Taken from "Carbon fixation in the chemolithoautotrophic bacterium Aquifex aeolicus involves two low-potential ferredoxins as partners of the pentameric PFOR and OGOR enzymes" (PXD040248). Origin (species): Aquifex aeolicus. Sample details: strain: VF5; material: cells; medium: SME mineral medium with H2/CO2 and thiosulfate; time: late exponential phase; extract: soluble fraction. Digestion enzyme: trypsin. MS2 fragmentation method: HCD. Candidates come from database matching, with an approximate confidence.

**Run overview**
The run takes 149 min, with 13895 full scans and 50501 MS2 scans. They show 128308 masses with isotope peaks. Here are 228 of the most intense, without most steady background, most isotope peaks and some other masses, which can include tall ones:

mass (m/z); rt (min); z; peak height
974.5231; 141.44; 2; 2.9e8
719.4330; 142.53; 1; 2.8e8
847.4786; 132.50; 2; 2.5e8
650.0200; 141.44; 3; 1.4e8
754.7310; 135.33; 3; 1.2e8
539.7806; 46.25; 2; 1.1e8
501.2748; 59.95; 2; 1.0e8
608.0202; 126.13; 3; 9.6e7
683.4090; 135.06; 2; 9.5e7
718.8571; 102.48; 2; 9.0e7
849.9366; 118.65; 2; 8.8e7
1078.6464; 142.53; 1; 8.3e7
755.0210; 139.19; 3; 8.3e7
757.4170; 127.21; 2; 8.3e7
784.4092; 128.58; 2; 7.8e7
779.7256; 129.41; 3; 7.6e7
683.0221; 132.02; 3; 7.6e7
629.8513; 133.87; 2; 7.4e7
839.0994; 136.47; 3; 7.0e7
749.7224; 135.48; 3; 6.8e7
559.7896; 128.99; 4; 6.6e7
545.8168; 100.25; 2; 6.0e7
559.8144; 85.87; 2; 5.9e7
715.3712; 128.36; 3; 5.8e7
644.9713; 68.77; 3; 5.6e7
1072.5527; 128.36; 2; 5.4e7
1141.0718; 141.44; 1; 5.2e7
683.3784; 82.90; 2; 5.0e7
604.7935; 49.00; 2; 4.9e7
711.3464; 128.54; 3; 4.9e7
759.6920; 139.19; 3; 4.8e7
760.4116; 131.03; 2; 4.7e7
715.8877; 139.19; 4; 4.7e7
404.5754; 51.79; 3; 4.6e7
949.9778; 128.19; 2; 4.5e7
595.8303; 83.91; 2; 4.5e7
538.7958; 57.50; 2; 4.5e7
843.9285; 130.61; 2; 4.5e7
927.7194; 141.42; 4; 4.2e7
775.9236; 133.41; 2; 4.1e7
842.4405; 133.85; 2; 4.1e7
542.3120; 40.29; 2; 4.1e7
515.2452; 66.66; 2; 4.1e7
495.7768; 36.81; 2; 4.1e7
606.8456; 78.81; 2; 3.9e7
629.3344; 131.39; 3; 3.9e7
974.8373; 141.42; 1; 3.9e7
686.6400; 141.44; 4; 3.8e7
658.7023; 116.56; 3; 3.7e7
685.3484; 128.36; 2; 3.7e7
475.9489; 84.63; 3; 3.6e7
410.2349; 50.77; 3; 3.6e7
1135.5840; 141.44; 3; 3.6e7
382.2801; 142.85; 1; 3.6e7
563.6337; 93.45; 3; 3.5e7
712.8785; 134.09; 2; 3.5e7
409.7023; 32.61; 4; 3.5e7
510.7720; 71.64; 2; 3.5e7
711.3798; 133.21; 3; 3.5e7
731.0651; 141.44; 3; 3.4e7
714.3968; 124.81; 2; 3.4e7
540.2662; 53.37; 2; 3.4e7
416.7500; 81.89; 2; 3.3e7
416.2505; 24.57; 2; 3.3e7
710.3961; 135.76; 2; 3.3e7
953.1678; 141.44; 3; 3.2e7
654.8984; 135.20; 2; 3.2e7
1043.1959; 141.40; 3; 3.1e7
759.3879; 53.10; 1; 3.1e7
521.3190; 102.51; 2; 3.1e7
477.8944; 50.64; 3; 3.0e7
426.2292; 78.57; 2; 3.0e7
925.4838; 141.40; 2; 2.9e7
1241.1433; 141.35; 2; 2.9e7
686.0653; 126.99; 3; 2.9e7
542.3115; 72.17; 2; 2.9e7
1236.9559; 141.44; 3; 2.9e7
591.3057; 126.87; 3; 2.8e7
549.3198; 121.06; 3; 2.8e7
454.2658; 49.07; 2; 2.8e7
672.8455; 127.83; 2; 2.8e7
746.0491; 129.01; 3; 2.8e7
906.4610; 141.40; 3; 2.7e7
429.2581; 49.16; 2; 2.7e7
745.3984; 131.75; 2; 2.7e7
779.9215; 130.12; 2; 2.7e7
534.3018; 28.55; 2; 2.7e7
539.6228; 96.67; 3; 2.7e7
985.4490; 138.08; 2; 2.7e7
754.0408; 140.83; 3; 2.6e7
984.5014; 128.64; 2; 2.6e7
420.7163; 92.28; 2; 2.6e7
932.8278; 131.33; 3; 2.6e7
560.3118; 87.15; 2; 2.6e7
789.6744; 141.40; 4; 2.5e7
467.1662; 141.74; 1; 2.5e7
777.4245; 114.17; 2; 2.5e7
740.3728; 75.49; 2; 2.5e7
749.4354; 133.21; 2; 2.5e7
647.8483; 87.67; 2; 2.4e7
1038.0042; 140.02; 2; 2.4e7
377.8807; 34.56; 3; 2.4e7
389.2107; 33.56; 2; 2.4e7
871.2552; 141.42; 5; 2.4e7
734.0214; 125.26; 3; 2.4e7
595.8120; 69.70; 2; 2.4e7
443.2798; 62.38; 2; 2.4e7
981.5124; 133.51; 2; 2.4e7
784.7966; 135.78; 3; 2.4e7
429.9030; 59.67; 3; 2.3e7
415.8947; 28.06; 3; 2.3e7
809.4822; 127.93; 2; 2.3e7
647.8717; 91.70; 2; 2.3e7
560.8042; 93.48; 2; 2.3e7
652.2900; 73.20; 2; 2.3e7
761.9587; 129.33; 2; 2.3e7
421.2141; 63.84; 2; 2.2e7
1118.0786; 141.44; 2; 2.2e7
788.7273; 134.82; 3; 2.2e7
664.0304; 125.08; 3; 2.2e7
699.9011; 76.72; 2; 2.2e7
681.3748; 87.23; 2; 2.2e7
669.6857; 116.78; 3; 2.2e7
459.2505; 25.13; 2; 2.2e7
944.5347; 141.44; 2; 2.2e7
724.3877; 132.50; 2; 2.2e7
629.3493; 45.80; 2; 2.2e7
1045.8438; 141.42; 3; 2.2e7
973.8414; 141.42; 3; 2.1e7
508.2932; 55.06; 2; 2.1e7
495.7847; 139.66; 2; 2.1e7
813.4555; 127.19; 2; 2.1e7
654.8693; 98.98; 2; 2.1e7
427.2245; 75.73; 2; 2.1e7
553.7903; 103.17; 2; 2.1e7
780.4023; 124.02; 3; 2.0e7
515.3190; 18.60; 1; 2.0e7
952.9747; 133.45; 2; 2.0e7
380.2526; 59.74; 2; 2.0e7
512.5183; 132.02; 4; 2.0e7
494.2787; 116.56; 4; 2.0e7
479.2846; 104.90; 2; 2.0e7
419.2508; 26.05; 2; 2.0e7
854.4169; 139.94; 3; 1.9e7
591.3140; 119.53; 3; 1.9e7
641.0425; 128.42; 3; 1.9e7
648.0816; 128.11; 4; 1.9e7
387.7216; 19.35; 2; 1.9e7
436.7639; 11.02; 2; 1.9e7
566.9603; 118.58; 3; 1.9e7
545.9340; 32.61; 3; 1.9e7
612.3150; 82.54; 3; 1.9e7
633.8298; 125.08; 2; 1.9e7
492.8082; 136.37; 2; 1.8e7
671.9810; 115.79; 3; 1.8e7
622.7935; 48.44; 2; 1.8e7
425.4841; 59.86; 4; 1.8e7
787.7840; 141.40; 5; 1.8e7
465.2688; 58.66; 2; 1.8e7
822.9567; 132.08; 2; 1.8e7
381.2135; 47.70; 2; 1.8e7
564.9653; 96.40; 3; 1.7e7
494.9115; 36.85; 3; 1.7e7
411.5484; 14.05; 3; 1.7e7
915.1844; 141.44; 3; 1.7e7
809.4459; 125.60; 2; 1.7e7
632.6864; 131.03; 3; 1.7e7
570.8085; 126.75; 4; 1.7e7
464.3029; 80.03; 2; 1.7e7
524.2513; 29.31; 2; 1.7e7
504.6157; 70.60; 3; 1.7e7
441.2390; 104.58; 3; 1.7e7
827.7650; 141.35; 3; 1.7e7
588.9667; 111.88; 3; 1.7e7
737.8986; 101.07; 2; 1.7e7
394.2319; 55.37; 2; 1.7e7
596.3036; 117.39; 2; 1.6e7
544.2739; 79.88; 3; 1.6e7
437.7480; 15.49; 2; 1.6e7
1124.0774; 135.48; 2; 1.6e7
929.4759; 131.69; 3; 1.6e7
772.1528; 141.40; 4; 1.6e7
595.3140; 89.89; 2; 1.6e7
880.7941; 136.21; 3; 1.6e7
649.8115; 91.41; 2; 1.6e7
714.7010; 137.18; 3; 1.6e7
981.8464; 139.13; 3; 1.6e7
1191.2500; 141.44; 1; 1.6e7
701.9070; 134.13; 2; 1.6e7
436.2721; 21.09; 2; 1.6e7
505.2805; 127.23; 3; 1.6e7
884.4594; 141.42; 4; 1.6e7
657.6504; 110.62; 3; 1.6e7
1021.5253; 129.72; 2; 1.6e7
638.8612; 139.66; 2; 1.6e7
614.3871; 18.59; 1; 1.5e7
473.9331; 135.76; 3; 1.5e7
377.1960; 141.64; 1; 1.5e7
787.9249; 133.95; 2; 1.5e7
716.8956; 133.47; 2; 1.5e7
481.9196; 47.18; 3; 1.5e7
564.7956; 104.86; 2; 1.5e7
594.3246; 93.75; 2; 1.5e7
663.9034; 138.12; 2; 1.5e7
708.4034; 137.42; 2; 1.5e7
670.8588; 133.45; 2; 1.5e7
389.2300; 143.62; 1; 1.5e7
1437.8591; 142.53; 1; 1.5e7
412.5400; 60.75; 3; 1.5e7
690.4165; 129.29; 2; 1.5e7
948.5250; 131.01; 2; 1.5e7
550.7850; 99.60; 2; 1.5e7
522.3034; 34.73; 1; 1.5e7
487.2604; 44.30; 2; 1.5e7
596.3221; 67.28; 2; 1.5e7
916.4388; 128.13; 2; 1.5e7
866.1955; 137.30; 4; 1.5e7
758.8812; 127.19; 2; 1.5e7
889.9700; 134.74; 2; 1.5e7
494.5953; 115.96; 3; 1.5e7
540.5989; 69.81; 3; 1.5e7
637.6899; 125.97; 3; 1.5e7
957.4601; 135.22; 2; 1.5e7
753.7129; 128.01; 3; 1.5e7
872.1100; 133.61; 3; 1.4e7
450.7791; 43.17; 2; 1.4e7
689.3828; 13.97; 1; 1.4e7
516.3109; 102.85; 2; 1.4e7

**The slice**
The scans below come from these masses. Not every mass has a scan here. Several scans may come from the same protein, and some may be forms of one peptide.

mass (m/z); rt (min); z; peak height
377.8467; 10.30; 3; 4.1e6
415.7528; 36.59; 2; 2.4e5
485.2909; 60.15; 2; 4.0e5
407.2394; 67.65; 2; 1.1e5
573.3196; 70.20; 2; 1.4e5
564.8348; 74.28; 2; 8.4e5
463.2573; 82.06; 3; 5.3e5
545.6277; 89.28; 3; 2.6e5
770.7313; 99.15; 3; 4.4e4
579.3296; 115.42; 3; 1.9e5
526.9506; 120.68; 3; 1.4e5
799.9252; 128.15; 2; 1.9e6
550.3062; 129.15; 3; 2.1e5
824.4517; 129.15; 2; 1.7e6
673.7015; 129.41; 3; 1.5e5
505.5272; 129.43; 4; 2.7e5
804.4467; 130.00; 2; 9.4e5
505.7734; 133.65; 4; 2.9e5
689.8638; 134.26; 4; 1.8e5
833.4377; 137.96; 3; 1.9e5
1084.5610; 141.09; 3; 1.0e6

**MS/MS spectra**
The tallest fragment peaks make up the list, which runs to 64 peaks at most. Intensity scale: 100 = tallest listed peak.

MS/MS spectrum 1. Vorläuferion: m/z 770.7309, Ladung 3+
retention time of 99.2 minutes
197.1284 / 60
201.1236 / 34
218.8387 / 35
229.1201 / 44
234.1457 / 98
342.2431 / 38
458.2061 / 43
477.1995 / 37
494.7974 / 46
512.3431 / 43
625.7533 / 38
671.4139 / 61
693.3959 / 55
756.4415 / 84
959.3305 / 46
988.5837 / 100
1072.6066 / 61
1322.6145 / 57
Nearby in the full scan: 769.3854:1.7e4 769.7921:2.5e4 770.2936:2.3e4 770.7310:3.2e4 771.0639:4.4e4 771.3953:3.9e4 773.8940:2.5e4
Ion assignments: int. PV = 197.1284, a_2 = 201.1236, b_2 = 229.1201, y_2 = 234.1457, y_10++ = 494.7974, y_7 = 693.3959, y_10 = 988.5837, b_10 = 1322.6145
Top hit: VEEYRELC(cam)DKPVVVGFGVSK
Chance of being right: 60%
Protein: Tryptophan synthase alpha chain (trpA, O67502), if the peptide is right

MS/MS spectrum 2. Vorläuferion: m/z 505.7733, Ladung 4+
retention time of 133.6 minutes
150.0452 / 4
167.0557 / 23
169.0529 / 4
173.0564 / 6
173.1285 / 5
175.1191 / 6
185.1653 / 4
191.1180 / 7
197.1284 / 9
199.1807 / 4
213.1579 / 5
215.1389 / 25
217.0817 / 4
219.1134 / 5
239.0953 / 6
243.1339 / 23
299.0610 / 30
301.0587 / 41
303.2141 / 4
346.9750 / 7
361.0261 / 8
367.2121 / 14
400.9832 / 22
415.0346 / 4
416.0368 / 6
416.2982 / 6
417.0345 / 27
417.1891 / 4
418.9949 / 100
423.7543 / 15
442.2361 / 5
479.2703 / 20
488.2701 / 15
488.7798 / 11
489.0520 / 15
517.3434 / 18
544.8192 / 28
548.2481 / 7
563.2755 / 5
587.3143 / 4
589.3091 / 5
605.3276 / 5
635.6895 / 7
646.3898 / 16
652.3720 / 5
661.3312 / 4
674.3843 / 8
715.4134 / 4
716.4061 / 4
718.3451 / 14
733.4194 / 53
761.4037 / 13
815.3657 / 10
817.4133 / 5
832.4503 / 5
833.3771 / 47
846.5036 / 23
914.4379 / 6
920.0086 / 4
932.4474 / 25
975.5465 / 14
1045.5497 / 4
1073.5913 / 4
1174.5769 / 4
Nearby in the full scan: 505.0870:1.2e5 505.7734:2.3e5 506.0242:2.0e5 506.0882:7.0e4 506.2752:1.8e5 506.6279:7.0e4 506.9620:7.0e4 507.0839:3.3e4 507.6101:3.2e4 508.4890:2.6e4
Ion assignments: b_2 = 173.0564, int. VL-CO = 185.1653, int. TL-H2O = 197.1284, int. VL = 213.1579, int. TL = 215.1389, int. SE = 217.0817, int. LE = 243.1339, y_2 = 303.2141, y_6++ = 367.2121, y_3 = 416.2982, b_7++ = 417.1891, y_7++ = 423.7543, b_4 = 442.2361, y_8-H2O++ = 479.2703, y_8++ = 488.2701, y_4 = 517.3434, y_9++ = 544.8192, int. RFED = 548.2481, b_5 = 589.3091, y_16+++ = 635.6895, y_5 = 646.3898, y_6-H2O = 715.4134, y_6-NH3 = 716.4061, b_6 = 718.3451, y_6 = 733.4194, b_7-H2O = 815.3657, b_7 = 833.3771, y_7 = 846.5036, b_8-H2O = 914.4379, b_8 = 932.4474, y_8 = 975.5465, b_9 = 1045.5497, b_10 = 1174.5769
Top hit: N(deam)GIRFEDVLELSETLRK
Chance of being right: 98%
Protein: Tryptophan synthase alpha chain (trpA, O67502)

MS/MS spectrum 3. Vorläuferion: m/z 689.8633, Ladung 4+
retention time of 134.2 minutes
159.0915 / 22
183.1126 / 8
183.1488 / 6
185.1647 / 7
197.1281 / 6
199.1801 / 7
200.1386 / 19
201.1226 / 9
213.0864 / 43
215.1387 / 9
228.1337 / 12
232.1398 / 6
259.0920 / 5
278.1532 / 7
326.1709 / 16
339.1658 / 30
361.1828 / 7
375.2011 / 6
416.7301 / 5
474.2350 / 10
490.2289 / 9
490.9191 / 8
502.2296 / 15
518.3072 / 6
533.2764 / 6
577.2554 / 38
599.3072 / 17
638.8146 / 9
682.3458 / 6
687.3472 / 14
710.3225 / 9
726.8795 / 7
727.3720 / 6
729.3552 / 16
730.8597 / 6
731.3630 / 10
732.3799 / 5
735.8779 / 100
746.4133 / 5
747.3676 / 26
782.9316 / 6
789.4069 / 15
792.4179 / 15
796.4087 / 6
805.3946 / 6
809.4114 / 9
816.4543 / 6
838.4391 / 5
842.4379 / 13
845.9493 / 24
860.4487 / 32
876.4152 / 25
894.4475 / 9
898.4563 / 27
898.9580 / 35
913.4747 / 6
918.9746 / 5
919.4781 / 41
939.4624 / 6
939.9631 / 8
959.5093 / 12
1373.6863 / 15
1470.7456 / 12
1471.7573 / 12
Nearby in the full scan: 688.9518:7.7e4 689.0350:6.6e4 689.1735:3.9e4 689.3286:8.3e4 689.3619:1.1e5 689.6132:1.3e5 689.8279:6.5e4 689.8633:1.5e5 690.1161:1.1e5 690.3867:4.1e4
Ion assignments: y_2 = 278.1532, int. PDL = 326.1709, y_13+++ = 490.9191, y_16+++ = 599.3072, y_11++ = 638.8146, y_12++ = 687.3472, y_13-H2O++ = 726.8795, y_13-NH3++ = 727.3720, b_7-H2O = 729.3552, y_13++ = 735.8779, b_7 = 747.3676, y_14++ = 792.4179, b_8-H2O = 842.4379, b_8 = 860.4487, y_16++ = 898.4563, y_16++ iso1 = 898.9580, b_9 = 959.5093, y_12 = 1373.6863, y_13 = 1470.7456, y_13 iso1 = 1471.7573
Top hit: EKGIDGFIVPDLPPEEAEELKAVMK at M+2
Chance of being right: 90%
Protein: Tryptophan synthase alpha chain (trpA, O67502)

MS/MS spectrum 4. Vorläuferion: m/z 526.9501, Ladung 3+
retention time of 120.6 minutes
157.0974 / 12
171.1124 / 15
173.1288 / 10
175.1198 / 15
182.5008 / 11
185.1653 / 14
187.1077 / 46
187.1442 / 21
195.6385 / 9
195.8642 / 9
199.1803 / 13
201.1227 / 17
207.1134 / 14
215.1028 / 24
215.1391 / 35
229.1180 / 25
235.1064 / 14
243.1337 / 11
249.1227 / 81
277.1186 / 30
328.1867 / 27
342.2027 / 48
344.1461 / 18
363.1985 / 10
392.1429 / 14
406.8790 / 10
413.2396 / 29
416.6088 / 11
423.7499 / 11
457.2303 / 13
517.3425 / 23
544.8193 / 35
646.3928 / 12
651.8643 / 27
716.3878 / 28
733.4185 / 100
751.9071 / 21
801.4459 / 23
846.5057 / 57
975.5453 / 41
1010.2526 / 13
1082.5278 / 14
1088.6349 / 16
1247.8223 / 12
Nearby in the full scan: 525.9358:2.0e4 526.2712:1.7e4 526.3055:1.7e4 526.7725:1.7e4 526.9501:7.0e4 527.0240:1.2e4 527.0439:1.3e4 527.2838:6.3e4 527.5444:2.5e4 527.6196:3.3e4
Relative to scan 2, the neutral mass is about 441.24 Da lighter. Shared peaks include scan 2's y_4, y_5, y_6, y_7, y_7++, y_8 and y_9++. Shifted by that mass: scan 2's b_7 to 392.1429 (b_3 here).
Ion assignments: int. LS-CO = 173.1288, int. DV-CO = 187.1077, int. TL-CO = 187.1442, int. LS = 201.1227, int. DV = 215.1028, int. TL = 215.1391, int. LE = 243.1337, a_2 = 249.1227, b_2 = 277.1186, int. DVL = 328.1867, int. VLE = 342.2027, int. EDV = 344.1461, b_3 = 392.1429, y_7++ = 423.7499, int. EDVL = 457.2303, y_4 = 517.3425, y_9++ = 544.8193, y_5 = 646.3928, y_11++ = 651.8643, y_12++ = 716.3878, y_6 = 733.4185, y_7 = 846.5057, y_8 = 975.5453, y_9 = 1088.6349
Top hit: FEDVLELSETLRK
Chance of being right: 99%
Protein: Tryptophan synthase alpha chain (trpA, O67502)

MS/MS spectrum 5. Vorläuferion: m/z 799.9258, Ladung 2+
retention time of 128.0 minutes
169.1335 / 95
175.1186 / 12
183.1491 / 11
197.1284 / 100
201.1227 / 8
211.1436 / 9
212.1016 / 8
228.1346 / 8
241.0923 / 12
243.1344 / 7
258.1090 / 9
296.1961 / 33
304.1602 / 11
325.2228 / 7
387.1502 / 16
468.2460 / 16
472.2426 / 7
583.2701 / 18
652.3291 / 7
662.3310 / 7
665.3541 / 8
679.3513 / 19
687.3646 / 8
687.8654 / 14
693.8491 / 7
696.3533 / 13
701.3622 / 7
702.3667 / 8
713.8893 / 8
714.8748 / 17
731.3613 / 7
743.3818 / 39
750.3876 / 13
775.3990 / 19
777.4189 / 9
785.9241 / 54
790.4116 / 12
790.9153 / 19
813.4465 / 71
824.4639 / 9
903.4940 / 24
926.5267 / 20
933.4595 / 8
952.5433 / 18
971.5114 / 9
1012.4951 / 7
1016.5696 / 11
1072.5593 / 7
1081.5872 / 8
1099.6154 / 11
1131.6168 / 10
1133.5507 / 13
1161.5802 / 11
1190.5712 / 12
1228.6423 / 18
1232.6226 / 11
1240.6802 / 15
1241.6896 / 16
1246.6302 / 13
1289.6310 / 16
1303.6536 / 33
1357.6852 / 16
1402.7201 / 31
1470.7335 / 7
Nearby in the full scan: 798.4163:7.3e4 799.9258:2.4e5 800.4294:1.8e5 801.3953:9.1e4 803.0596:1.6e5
Ion assignments: no assignments
Top hit: unknown

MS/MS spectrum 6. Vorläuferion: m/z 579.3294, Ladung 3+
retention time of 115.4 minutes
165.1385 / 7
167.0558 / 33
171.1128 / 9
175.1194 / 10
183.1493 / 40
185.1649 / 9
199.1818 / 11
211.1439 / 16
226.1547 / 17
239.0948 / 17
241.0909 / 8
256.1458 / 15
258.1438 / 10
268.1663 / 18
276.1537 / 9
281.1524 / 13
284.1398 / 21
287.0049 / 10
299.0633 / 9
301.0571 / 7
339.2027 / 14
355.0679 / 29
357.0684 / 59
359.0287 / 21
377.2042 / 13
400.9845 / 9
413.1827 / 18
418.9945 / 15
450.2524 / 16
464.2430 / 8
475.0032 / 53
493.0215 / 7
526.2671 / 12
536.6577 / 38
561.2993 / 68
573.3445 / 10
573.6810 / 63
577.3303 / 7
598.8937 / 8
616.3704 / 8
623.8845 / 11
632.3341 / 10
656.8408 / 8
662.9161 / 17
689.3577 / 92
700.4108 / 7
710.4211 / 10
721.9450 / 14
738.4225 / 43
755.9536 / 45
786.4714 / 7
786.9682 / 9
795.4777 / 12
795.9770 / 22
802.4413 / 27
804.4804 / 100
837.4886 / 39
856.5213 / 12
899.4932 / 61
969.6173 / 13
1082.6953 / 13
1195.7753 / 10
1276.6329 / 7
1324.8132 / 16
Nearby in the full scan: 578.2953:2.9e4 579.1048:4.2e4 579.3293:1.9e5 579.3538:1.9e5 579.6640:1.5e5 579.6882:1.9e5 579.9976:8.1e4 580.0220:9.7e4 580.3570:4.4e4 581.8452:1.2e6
Ion assignments: y_1 = 175.1194, int. PLG = 268.1663, y_5++ = 281.1524, int. PLGA = 339.2027, y_9++ = 450.2524, y_4 = 464.2430, y_5 = 561.2993, b_5-H2O = 573.3445, y_6 = 632.3341, y_7 = 689.3577, a_6 = 710.4211, b_6 = 738.4225, y_8 = 802.4413, b_7 = 837.4886, y_9 = 899.4932
Top hit: KYVLSFVPLGAPTSTR
Chance of being right: 99%
Protein: Tryptophan synthase alpha chain (trpA, O67502)
Apparently also in the isolation window: KPWEIIIRPIITEK [z=3] - b_2 = 226.1547, y_2 = 276.1537, y_3 = 377.2042, y_7 = 856.5213, y_9 = 1082.6953, y_10 = 1195.7753, y_11 = 1324.8132

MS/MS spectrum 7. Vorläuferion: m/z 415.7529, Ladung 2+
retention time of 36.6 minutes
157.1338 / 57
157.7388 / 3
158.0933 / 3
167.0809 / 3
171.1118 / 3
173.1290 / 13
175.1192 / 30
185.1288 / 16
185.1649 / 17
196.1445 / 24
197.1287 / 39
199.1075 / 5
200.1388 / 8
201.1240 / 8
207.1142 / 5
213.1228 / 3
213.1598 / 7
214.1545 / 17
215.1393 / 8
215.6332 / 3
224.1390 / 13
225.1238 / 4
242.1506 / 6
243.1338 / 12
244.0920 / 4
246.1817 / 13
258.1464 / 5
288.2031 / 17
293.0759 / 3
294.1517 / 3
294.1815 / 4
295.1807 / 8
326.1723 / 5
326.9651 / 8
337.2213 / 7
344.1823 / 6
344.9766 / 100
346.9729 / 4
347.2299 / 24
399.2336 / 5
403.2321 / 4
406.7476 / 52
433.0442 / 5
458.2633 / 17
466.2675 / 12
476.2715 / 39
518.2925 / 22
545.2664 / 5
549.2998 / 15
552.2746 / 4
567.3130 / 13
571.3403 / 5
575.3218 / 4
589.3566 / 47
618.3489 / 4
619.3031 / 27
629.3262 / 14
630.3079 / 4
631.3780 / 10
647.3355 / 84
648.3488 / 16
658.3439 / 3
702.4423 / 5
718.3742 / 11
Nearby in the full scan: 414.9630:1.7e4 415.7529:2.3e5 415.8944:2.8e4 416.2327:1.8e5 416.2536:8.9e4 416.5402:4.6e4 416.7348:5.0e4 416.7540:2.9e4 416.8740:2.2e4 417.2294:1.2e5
Ion assignments: a_2 = 214.1545, b_2-H2O = 224.1390, b_2-NH3 = 225.1238, b_2 = 242.1506, y_2 = 246.1817, y_5++ = 295.1807, int. IET-H2O = 326.1723, b_3-H2O = 337.2213, int. IET = 344.1823, y_3 = 347.2299, parent-H2O++ = 406.7476, y_4-H2O = 458.2633, b_4-H2O = 466.2675, y_4 = 476.2715, b_5-H2O = 567.3130, y_5-H2O = 571.3403, y_5 = 589.3566, y_6 = 702.4423
Top hit: QIIETVK
Chance of being right: 99%
Protein: Small ribosomal subunit protein uS10 (rpsJ, O66430)

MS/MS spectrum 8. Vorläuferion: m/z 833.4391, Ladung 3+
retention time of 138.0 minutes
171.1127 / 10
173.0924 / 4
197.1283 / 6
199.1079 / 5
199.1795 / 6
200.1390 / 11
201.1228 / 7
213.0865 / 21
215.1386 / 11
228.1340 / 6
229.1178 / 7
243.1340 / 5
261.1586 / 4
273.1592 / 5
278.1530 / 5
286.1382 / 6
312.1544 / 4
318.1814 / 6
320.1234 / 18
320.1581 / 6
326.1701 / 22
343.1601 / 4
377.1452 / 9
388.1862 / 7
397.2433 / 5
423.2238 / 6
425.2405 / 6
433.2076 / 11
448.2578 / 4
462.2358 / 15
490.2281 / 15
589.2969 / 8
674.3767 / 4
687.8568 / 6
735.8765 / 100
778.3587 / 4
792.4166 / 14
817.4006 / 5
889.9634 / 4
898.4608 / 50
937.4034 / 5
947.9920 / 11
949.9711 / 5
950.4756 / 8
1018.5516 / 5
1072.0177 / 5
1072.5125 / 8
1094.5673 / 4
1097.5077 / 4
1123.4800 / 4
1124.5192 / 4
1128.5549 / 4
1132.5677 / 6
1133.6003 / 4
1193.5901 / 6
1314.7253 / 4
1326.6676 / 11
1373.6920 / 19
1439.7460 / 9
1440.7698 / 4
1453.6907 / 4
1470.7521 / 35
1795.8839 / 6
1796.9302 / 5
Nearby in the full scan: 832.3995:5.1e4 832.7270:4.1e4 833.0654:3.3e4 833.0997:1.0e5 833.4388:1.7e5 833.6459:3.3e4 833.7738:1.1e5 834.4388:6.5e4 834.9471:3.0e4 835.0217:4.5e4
Ion assignments: b_2 = 171.1127, int. VP = 197.1283, int. KA = 200.1390, int. ID-CO = 201.1228, int. PD = 213.0865, int. EL-CO = 215.1386, int. ID = 229.1178, int. EL = 243.1340, int. FI = 261.1586, y_2 = 278.1530, b_3 = 286.1382, int. VPD = 312.1544, int. GFI = 318.1814, int. DGF = 320.1234, int. PDL = 326.1701, b_4 = 343.1601, int. PDLP = 423.2238, int. IVPD = 425.2405, int. IDGF = 433.2076, y_4 = 448.2578, a_5 = 462.2358, b_5 = 490.2281, y_13++ = 735.8765, y_14++ = 792.4166, y_16++ = 898.4608, y_17++ = 947.9920, y_9 = 1018.5516, y_12 = 1373.6920, y_13 = 1470.7521, y_16 = 1795.8839
Top hit: GIDGFIVPDLPPEEAEELKAVMK at M+1
Chance of being right: 99%
Protein: Tryptophan synthase alpha chain (trpA, O67502)

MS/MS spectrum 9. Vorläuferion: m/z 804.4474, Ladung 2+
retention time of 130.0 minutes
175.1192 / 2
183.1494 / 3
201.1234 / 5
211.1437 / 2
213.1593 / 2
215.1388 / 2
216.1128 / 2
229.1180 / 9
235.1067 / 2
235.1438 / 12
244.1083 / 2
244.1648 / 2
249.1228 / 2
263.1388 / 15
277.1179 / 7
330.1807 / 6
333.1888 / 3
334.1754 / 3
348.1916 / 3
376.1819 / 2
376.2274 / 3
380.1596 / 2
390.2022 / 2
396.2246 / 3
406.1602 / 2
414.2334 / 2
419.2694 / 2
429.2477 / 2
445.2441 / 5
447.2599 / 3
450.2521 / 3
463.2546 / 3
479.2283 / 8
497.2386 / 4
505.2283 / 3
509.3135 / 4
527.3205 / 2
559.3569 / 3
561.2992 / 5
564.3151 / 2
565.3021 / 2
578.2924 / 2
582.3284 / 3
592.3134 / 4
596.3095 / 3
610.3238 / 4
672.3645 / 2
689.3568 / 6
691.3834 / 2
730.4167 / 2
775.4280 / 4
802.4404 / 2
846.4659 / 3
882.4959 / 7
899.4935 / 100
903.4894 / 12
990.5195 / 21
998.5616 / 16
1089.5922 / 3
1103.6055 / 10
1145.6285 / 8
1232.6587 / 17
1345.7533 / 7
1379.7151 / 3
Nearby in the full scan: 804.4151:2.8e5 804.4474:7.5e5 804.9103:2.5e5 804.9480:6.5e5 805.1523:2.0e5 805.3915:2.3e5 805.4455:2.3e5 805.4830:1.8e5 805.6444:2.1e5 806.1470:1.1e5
Relative to scan 6, the neutral mass is about 128.09 Da lighter. Shared peaks include that scan's y_1, y_5, y_7, y_8, y_9 and y_9++. Moved by the same mass: that scan's b_6 to 610.3238 (b_5 here).
Ion assignments: y_1 = 175.1192, int. PL-CO = 183.1494, int. LS = 201.1234, int. PL = 211.1437, int. VL = 213.1593, int. SF = 235.1067, a_2 = 235.1438, b_2 = 263.1388, int. LSF-H2O = 330.1807, int. SFV = 334.1754, int. LSF = 348.1916, b_4-H2O = 445.2441, int. VLSF = 447.2599, y_9++ = 450.2521, b_4 = 463.2546, y_5 = 561.2992, y_11-H2O++ = 564.3151, a_5 = 582.3284, b_5-H2O = 592.3134, b_5 = 610.3238, y_7 = 689.3568, b_6-H2O = 691.3834, y_8 = 802.4404, y_9 = 899.4935, y_10 = 998.5616, y_11 = 1145.6285, y_12 = 1232.6587, y_13 = 1345.7533
Top hit: YVLSFVPLGAPTSTR
Chance of being right: 90%
Protein: Tryptophan synthase alpha chain (trpA, O67502)

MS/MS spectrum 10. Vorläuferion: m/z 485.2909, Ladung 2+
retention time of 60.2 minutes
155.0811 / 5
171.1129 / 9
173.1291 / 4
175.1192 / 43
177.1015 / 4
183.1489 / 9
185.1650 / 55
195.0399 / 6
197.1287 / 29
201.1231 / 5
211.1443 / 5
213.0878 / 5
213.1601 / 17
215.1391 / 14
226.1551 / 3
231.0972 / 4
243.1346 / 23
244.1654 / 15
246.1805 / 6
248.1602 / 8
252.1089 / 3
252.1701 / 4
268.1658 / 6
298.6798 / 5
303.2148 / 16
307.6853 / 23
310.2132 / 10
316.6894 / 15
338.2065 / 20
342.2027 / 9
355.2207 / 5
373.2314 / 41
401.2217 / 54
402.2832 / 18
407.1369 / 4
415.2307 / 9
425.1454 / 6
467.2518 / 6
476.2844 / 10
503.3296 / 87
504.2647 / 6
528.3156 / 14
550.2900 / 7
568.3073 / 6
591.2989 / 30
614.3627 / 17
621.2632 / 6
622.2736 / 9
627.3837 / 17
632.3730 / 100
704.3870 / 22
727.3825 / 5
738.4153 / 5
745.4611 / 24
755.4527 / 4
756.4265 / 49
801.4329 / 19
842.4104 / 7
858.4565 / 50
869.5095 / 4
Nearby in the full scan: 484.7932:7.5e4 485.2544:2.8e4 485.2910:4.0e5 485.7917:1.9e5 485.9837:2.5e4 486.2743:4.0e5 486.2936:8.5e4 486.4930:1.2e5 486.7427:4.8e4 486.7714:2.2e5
Ion assignments: int. TV-CO = 173.1291, y_1 = 175.1192, a_2 = 197.1287, int. TV = 201.1231, int. ET-H2O = 213.0878, int. IE-CO = 215.1391, int. ET = 231.0972, int. IE = 243.1346, y_4++ = 252.1701, y_2 = 303.2148, y_5-H2O++ = 307.6853, a_3 = 310.2132, y_5++ = 316.6894, b_3 = 338.2065, y_6++ = 373.2314, y_3 = 402.2832, b_4 = 467.2518, parent-H2O++ = 476.2844, y_4 = 503.3296, b_5-H2O = 550.2900, b_5 = 568.3073, y_5-H2O = 614.3627, y_5 = 632.3730, y_6 = 745.4611
Top hit: (pyro)-QIIETVKR
Chance of being right: 99%
Protein: Small ribosomal subunit protein uS10 (rpsJ, O66430)
Apparently also in the isolation window: IGPLSEEVK [z=2] - b_2 = 171.1129, y_2 = 246.1805, b_3 = 268.1658, y_4 = 504.2647, y_5 = 591.2989, y_6 = 704.3870, y_7 = 801.4329, y_8 = 858.4565

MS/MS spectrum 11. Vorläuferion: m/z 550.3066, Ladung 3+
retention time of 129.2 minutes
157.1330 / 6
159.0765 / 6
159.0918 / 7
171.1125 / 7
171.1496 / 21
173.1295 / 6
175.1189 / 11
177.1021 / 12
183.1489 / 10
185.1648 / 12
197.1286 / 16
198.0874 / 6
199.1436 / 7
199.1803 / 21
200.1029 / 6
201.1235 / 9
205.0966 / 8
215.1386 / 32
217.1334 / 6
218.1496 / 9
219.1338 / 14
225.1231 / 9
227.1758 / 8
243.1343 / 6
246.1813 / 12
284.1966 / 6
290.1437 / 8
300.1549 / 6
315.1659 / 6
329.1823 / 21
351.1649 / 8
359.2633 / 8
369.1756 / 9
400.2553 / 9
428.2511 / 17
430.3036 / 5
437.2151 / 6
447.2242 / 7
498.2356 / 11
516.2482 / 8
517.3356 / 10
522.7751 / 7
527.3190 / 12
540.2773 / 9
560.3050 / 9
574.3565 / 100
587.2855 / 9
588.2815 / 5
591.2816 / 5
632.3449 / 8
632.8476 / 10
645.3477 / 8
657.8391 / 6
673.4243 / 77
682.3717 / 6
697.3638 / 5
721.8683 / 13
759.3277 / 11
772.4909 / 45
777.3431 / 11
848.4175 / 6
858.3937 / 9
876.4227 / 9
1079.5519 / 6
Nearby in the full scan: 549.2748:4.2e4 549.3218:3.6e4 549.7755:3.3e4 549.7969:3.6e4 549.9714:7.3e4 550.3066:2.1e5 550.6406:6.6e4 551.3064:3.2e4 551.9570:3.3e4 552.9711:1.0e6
Ion assignments: int. SA = 159.0765, int. IG = 171.1125, int. VV-CO = 171.1496, int. VV = 199.1436, a_2 = 215.1386, b_2-H2O = 225.1231, b_2 = 243.1343, y_2 = 246.1813, int. ALV = 284.1966, b_3 = 300.1549, int. VGSA = 315.1659, int. GSAL = 329.1823, y_3 = 359.2633, b_4-H2O = 369.1756, y_4 = 430.3036, b_5-H2O = 516.2482, y_5 = 517.3356, y_6 = 574.3565, b_6-H2O = 587.2855, y_7 = 673.4243, b_8-H2O = 759.3277, y_8 = 772.4909, b_8 = 777.3431, b_9-H2O = 858.3937
Top hit: EIGSFADGVVVGSALVK at M+1
Chance of being right: 99%
Protein: Tryptophan synthase alpha chain (trpA, O67502)

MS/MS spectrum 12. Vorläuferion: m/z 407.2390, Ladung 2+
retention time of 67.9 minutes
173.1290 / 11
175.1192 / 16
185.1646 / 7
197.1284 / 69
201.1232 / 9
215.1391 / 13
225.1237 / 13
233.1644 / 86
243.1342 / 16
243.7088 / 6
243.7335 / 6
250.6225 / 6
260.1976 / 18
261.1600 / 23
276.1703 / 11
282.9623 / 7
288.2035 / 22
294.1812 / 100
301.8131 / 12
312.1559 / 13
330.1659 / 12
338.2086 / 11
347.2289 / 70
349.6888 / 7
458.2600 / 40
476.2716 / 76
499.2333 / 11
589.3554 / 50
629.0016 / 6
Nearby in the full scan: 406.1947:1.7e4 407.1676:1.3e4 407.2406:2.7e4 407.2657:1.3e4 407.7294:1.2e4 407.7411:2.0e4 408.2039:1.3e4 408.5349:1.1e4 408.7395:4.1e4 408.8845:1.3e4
Relative to scan 7, the neutral mass is about 17.03 Da lighter. Recurring here: scan 7's y_3, y_4 and y_5. Moved by the same mass: that scan's b_2 to 225.1237.
Ion assignments: int. TV-CO = 173.1290, a_2 = 197.1284, int. TV = 201.1232, int. IE-CO = 215.1391, b_2 = 225.1237, int. IE = 243.1342, int. ETV-H2O = 312.1559, int. ETV = 330.1659, b_3 = 338.2086, y_3 = 347.2289, y_4-H2O = 458.2600, y_4 = 476.2716, y_5 = 589.3554
Top hit: (pyro)-QIIETVK
Chance of being right: 95%
Protein: Small ribosomal subunit protein uS10 (rpsJ, O66430)

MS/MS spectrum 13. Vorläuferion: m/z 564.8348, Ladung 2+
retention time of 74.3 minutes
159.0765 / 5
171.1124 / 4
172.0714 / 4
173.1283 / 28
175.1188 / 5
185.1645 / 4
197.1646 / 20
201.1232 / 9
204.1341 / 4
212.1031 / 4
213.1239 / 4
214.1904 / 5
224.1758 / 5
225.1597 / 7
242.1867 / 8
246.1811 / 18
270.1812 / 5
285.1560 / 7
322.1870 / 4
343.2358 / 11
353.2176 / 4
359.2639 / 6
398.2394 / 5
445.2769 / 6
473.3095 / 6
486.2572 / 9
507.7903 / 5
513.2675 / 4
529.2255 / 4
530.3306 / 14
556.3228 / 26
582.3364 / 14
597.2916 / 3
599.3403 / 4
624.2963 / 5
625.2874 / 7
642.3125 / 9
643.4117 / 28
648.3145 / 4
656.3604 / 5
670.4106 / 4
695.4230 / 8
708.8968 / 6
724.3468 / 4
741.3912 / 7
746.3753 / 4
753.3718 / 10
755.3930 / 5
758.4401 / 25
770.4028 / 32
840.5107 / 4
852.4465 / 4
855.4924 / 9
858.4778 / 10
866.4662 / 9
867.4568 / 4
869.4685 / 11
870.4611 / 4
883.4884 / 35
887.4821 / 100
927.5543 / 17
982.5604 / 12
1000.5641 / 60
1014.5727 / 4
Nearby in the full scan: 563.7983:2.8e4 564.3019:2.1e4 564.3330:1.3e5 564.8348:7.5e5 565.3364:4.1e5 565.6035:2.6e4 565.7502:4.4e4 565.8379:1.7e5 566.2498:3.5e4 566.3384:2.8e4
Ion assignments: int. LG = 171.1124, int. GN = 172.0714, a_2 = 214.1904, b_2-H2O = 224.1758, b_2-NH3 = 225.1597, b_2 = 242.1867, y_2 = 246.1811, int. LGN = 285.1560, a_3 = 343.2358, b_3-H2O = 353.2176, y_3 = 359.2639, int. LGNL = 398.2394, y_4 = 473.3095, b_4 = 486.2572, y_5 = 530.3306, parent-NH3++ = 556.3228, b_5 = 599.3403, y_6 = 643.4117, b_6 = 656.3604, b_7-NH3 = 753.3718, y_7 = 758.4401, b_7 = 770.4028, a_8 = 855.4924, b_8-NH3 = 866.4662, y_8-H2O = 869.4685, y_8-NH3 = 870.4611, b_8 = 883.4884, y_8 = 887.4821, b_9 = 982.5604, y_9 = 1000.5641
Top hit: KIEDLGNLVK
Chance of being right: 99%
Protein: Tryptophan synthase alpha chain (trpA, O67502)

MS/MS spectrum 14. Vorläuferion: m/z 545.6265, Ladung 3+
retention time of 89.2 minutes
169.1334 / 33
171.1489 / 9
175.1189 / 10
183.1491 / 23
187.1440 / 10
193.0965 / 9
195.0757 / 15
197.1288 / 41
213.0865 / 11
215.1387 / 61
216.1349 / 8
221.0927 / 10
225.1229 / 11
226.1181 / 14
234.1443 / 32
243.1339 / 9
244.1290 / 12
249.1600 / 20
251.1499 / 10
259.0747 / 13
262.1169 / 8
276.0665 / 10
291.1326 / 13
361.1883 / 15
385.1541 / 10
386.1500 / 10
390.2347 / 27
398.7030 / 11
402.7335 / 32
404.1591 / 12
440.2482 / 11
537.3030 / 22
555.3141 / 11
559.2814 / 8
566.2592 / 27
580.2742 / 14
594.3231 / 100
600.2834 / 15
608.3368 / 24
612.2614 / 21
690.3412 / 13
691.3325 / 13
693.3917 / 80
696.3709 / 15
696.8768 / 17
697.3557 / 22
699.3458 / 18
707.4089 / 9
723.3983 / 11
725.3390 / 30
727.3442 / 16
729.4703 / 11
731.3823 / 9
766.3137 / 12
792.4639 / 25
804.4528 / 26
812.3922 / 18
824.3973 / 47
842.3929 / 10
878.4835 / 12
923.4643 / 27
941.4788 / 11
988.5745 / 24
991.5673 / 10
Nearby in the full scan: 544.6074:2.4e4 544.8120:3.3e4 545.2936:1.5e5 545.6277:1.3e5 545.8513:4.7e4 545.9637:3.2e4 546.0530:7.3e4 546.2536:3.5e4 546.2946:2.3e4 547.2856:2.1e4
Ion assignments: int. PV-CO = 169.1334, int. PV = 197.1288, a_2 = 215.1387, y_2-H2O = 216.1349, b_2-H2O = 225.1229, y_2 = 234.1443, b_2 = 243.1339, int. DK = 244.1290, int. GFG = 262.1169, int. C(cam)D = 276.0665, int. VGFG = 361.1883, b_3-H2O = 385.1541, y_4 = 390.2347, int. C(cam)DK = 404.1591, int. DKPV = 440.2482, y_5 = 537.3030, y_6 = 594.3231, y_7 = 693.3917, y_13++ = 696.3709, y_13++ iso1 = 696.8768, y_8 = 792.4639, b_7-H2O = 824.3973, b_8-H2O = 923.4643, b_8 = 941.4788, y_10 = 988.5745
Top hit: ELC(cam)DKPVVVGFGVSK at M+1
Chance of being right: 99%
Protein: Tryptophan synthase alpha chain (trpA, O67502)

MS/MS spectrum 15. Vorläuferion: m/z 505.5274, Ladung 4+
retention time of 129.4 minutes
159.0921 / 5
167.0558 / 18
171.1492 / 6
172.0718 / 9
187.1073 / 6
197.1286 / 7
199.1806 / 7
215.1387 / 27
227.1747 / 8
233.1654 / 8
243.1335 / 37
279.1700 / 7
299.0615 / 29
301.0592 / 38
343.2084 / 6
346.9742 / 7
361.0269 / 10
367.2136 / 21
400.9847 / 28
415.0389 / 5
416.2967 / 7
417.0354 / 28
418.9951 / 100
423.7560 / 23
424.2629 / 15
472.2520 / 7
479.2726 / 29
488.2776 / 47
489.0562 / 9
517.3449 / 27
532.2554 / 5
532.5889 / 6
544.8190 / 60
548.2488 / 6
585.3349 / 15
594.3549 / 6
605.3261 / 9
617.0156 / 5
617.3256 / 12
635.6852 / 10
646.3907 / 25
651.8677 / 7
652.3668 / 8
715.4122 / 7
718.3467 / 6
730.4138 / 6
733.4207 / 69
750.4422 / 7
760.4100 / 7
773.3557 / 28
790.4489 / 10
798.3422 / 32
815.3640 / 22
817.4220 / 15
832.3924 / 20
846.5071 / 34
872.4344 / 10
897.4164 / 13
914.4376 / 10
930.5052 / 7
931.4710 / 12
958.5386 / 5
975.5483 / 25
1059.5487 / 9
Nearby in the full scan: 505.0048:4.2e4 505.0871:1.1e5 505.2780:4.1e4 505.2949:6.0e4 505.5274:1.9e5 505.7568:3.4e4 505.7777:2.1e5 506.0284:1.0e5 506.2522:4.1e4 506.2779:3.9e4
Compared with scan 2, this peptide measures about 0.98 Da lighter. The peaks in common include that scan's y_6, y_6++, y_7, y_7++, y_8, y_8++, y_9++ and y_16+++. Shifted by that mass: that scan's b_2 to 172.0718, b_7 to 832.3924, b_8 to 931.4710.
Ion assignments: b_2 = 172.0718, int. TL-H2O = 197.1286, int. TL = 215.1387, int. LE = 243.1335, y_6++ = 367.2136, y_3 = 416.2967, y_7++ = 423.7560, y_8-H2O++ = 479.2726, y_8++ = 488.2776, y_4 = 517.3449, y_9++ = 544.8190, int. RFED = 548.2488, y_10++ = 594.3549, y_16+++ = 635.6852, y_5 = 646.3907, y_11++ = 651.8677, y_11++ iso1 = 652.3668, y_6-H2O = 715.4122, y_6 = 733.4207, b_7-NH3 = 815.3640, b_7 = 832.3924, y_7 = 846.5071, b_8-NH3 = 914.4376, b_8 = 931.4710, y_8 = 975.5483
Top hit: NGIRFEDVLELSETLRK
Chance of being right: 99%
Protein: Tryptophan synthase alpha chain (trpA, O67502)

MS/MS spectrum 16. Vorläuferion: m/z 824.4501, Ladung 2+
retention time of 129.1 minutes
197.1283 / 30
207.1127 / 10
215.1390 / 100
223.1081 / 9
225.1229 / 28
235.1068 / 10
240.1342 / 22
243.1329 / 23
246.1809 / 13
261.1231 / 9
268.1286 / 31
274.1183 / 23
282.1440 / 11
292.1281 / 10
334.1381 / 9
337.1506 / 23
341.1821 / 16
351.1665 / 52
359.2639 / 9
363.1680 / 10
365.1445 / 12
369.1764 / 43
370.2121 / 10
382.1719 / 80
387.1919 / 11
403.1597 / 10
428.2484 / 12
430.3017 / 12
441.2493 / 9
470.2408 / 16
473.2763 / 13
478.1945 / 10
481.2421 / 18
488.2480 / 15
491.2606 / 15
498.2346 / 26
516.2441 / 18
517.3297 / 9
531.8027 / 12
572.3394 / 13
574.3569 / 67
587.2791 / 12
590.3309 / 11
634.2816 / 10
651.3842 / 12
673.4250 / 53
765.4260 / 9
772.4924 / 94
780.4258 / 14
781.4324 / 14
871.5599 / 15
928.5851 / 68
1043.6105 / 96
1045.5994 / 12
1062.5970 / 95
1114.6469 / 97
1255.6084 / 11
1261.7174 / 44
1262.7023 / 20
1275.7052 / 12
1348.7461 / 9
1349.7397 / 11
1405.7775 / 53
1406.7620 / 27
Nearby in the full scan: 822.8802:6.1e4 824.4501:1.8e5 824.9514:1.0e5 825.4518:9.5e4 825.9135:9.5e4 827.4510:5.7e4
Ion assignments: int. SF-CO = 207.1127, a_2 = 215.1390, b_2-H2O = 225.1229, int. SF = 235.1068, b_2 = 243.1329, y_2 = 246.1809, int. GSF-H2O = 274.1183, b_3-H2O = 282.1440, int. GSF = 292.1281, int. FAD = 334.1381, y_3 = 359.2639, int. GSFA = 363.1680, b_4-H2O = 369.1764, b_4 = 387.1919, y_4 = 430.3017, b_5-H2O = 516.2441, y_5 = 517.3297, y_6 = 574.3569, b_6-H2O = 587.2791, y_7 = 673.4250, y_8 = 772.4924, y_9 = 871.5599, y_10 = 928.5851, y_11 = 1043.6105, y_12 = 1114.6469, y_13 = 1261.7174, y_14 = 1348.7461, y_14 iso1 = 1349.7397, y_15 = 1405.7775
Top hit: EIGSFADGVVVGSALVK
Chance of being right: 99%
Protein: Tryptophan synthase alpha chain (trpA, O67502)

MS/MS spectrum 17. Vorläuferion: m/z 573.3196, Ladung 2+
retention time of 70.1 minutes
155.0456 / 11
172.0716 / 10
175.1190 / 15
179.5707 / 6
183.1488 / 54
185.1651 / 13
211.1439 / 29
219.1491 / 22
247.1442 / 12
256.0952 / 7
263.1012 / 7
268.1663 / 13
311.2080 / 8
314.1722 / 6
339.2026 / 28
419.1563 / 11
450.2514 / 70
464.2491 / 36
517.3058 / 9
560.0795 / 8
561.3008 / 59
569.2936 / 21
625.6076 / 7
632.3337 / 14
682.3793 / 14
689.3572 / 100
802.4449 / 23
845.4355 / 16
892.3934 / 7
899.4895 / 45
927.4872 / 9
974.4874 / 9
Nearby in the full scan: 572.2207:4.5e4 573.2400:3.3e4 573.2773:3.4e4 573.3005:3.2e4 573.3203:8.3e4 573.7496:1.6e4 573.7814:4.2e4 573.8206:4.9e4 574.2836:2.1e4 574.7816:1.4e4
Against scan 9, the neutral mass is about 462.26 Da lighter. The peaks in common include that scan's y_1, y_5, y_7, y_8, y_9 and y_9++.
Ion assignments: y_1 = 175.1190, int. PL-CO = 183.1488, int. PL = 211.1439, a_2 = 219.1491, b_2 = 247.1442, int. PLG = 268.1663, int. PLGA = 339.2026, y_9++ = 450.2514, y_4 = 464.2491, y_5 = 561.3008, y_6 = 632.3337, b_7 = 682.3793, y_7 = 689.3572, y_8 = 802.4449, y_9 = 899.4895
Top hit: FVPLGAPTSTR
Chance of being right: 99%
Protein: Tryptophan synthase alpha chain (trpA, O67502)

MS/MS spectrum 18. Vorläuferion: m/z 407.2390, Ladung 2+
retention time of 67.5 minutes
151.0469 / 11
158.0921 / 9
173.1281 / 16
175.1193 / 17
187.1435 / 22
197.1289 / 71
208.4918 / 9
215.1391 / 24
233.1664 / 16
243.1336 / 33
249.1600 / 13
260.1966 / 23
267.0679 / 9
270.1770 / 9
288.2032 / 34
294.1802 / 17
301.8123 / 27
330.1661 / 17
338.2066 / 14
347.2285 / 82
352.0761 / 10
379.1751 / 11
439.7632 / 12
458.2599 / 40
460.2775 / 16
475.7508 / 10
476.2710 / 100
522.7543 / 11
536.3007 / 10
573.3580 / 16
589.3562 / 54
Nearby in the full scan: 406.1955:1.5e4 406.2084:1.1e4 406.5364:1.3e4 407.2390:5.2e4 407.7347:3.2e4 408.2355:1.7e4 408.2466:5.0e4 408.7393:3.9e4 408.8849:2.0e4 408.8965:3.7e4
The same precursor as scan 12 and at about the same time. Recurring here: scan 12's b_3, y_3, y_4 and y_5.
Ion assignments: a_2 = 197.1289, int. IE-CO = 215.1391, int. IE = 243.1336, int. ETV = 330.1661, b_3 = 338.2066, y_3 = 347.2285, y_4-H2O = 458.2599, y_4 = 476.2710, y_5 = 589.3562
Top hit: (pyro)-QIIETVK
Chance of being right: 95%
Protein: Small ribosomal subunit protein uS10 (rpsJ, O66430)

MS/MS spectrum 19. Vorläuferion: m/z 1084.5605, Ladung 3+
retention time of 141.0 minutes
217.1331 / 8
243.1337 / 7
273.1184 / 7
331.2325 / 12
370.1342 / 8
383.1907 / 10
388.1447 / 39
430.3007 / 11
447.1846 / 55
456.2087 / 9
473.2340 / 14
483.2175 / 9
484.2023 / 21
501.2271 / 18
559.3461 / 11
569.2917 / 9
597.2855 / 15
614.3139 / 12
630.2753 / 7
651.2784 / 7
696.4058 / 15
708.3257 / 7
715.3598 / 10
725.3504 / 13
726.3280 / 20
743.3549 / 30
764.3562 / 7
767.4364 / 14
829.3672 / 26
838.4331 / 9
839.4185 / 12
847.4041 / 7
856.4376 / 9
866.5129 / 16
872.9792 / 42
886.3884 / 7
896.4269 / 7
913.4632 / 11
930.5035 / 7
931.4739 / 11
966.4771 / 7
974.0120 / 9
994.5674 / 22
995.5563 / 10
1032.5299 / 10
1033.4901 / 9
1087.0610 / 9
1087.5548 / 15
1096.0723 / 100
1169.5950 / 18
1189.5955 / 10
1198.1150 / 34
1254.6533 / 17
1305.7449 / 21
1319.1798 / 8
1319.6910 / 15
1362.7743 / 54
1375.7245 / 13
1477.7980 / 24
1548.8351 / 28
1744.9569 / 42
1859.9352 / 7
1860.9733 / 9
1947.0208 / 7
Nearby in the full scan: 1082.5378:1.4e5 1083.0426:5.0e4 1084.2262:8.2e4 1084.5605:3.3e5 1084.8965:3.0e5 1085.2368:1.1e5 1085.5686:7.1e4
Ion assignments: int. LE = 243.1337, b_3 = 273.1184, y_3 = 331.2325, b_4-H2O = 370.1342, int. DPVA = 383.1907, b_4 = 388.1447, y_4 = 430.3007, int. PFSD = 447.1846, a_5 = 473.2340, b_5-H2O = 483.2175, b_5-NH3 = 484.2023, b_5 = 501.2271, y_5 = 559.3461, b_6-NH3 = 597.2855, b_6 = 614.3139, y_6 = 696.4058, a_7 = 715.3598, b_7-H2O = 725.3504, b_7-NH3 = 726.3280, b_7 = 743.3549, y_7 = 767.4364, b_8-H2O = 838.4331, b_8-NH3 = 839.4185, b_8 = 856.4376, y_8 = 866.5129, y_17++ = 872.9792, b_9-NH3 = 896.4269, b_9 = 913.4632, y_18++ = 930.5035, y_19++ = 974.0120, y_9 = 994.5674, y_21-H2O++ = 1087.0610, y_21-NH3++ = 1087.5548, y_21++ = 1096.0723, y_22++ = 1169.5950, y_23-NH3++ = 1189.5955, y_23++ = 1198.1150, y_24++ = 1254.6533, y_12 = 1305.7449, y_25++ = 1319.1798, y_25++ iso1 = 1319.6910, y_13 = 1362.7743, y_26++ = 1375.7245, y_14 = 1477.7980, y_15 = 1548.8351, y_17 = 1744.9569, y_19 = 1947.0208
Top hit: NGTDILEIGFPFSDPVADGPTIQVAHEVALK at M+1
Chance of being right: 99%
Protein: Tryptophan synthase alpha chain (trpA, O67502)

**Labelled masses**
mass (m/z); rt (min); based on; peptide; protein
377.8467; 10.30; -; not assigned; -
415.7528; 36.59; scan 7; QIIETVK; rpsJ
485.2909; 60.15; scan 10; (pyro)-QIIETVKR; rpsJ
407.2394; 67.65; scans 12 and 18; (pyro)-QIIETVK; rpsJ
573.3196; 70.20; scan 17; FVPLGAPTSTR; trpA
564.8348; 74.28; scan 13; KIEDLGNLVK; trpA
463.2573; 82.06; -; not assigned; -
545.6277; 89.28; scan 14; ELC(cam)DKPVVVGFGVSK at M+1; trpA
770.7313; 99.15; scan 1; VEEYRELC(cam)DKPVVVGFGVSK (uncertain); trpA, if the peptide is right
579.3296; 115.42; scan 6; KYVLSFVPLGAPTSTR; trpA
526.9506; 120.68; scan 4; FEDVLELSETLRK; trpA
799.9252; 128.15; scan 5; not assigned; -
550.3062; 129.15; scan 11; EIGSFADGVVVGSALVK at M+1; trpA
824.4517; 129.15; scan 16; EIGSFADGVVVGSALVK; trpA
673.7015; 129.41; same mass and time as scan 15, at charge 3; NGIRFEDVLELSETLRK; trpA
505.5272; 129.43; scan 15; NGIRFEDVLELSETLRK; trpA
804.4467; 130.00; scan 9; YVLSFVPLGAPTSTR; trpA
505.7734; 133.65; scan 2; N(deam)GIRFEDVLELSETLRK; trpA
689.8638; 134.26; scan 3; EKGIDGFIVPDLPPEEAEELKAVMK at M+2; trpA
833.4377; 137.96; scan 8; GIDGFIVPDLPPEEAEELKAVMK at M+1; trpA
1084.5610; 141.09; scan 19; NGTDILEIGFPFSDPVADGPTIQVAHEVALK at M+1; trpA

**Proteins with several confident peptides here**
- Scans 2, 3, 4, 6, 8, 9, 11, 13, 14, 15, 16, 17 and 19: 11 peptides of Tryptophan synthase alpha chain (trpA, O67502). These scans cover residues 43-90, 120-160, 203-217, 223-239 and 245-254 of its 262 residues. Scan 1 may belong here too.
- Scans 7, 10, 12 and 18: 2 peptides of Small ribosomal subunit protein uS10 (rpsJ, O66430). These scans cover residues 24-31 of its 104 residues.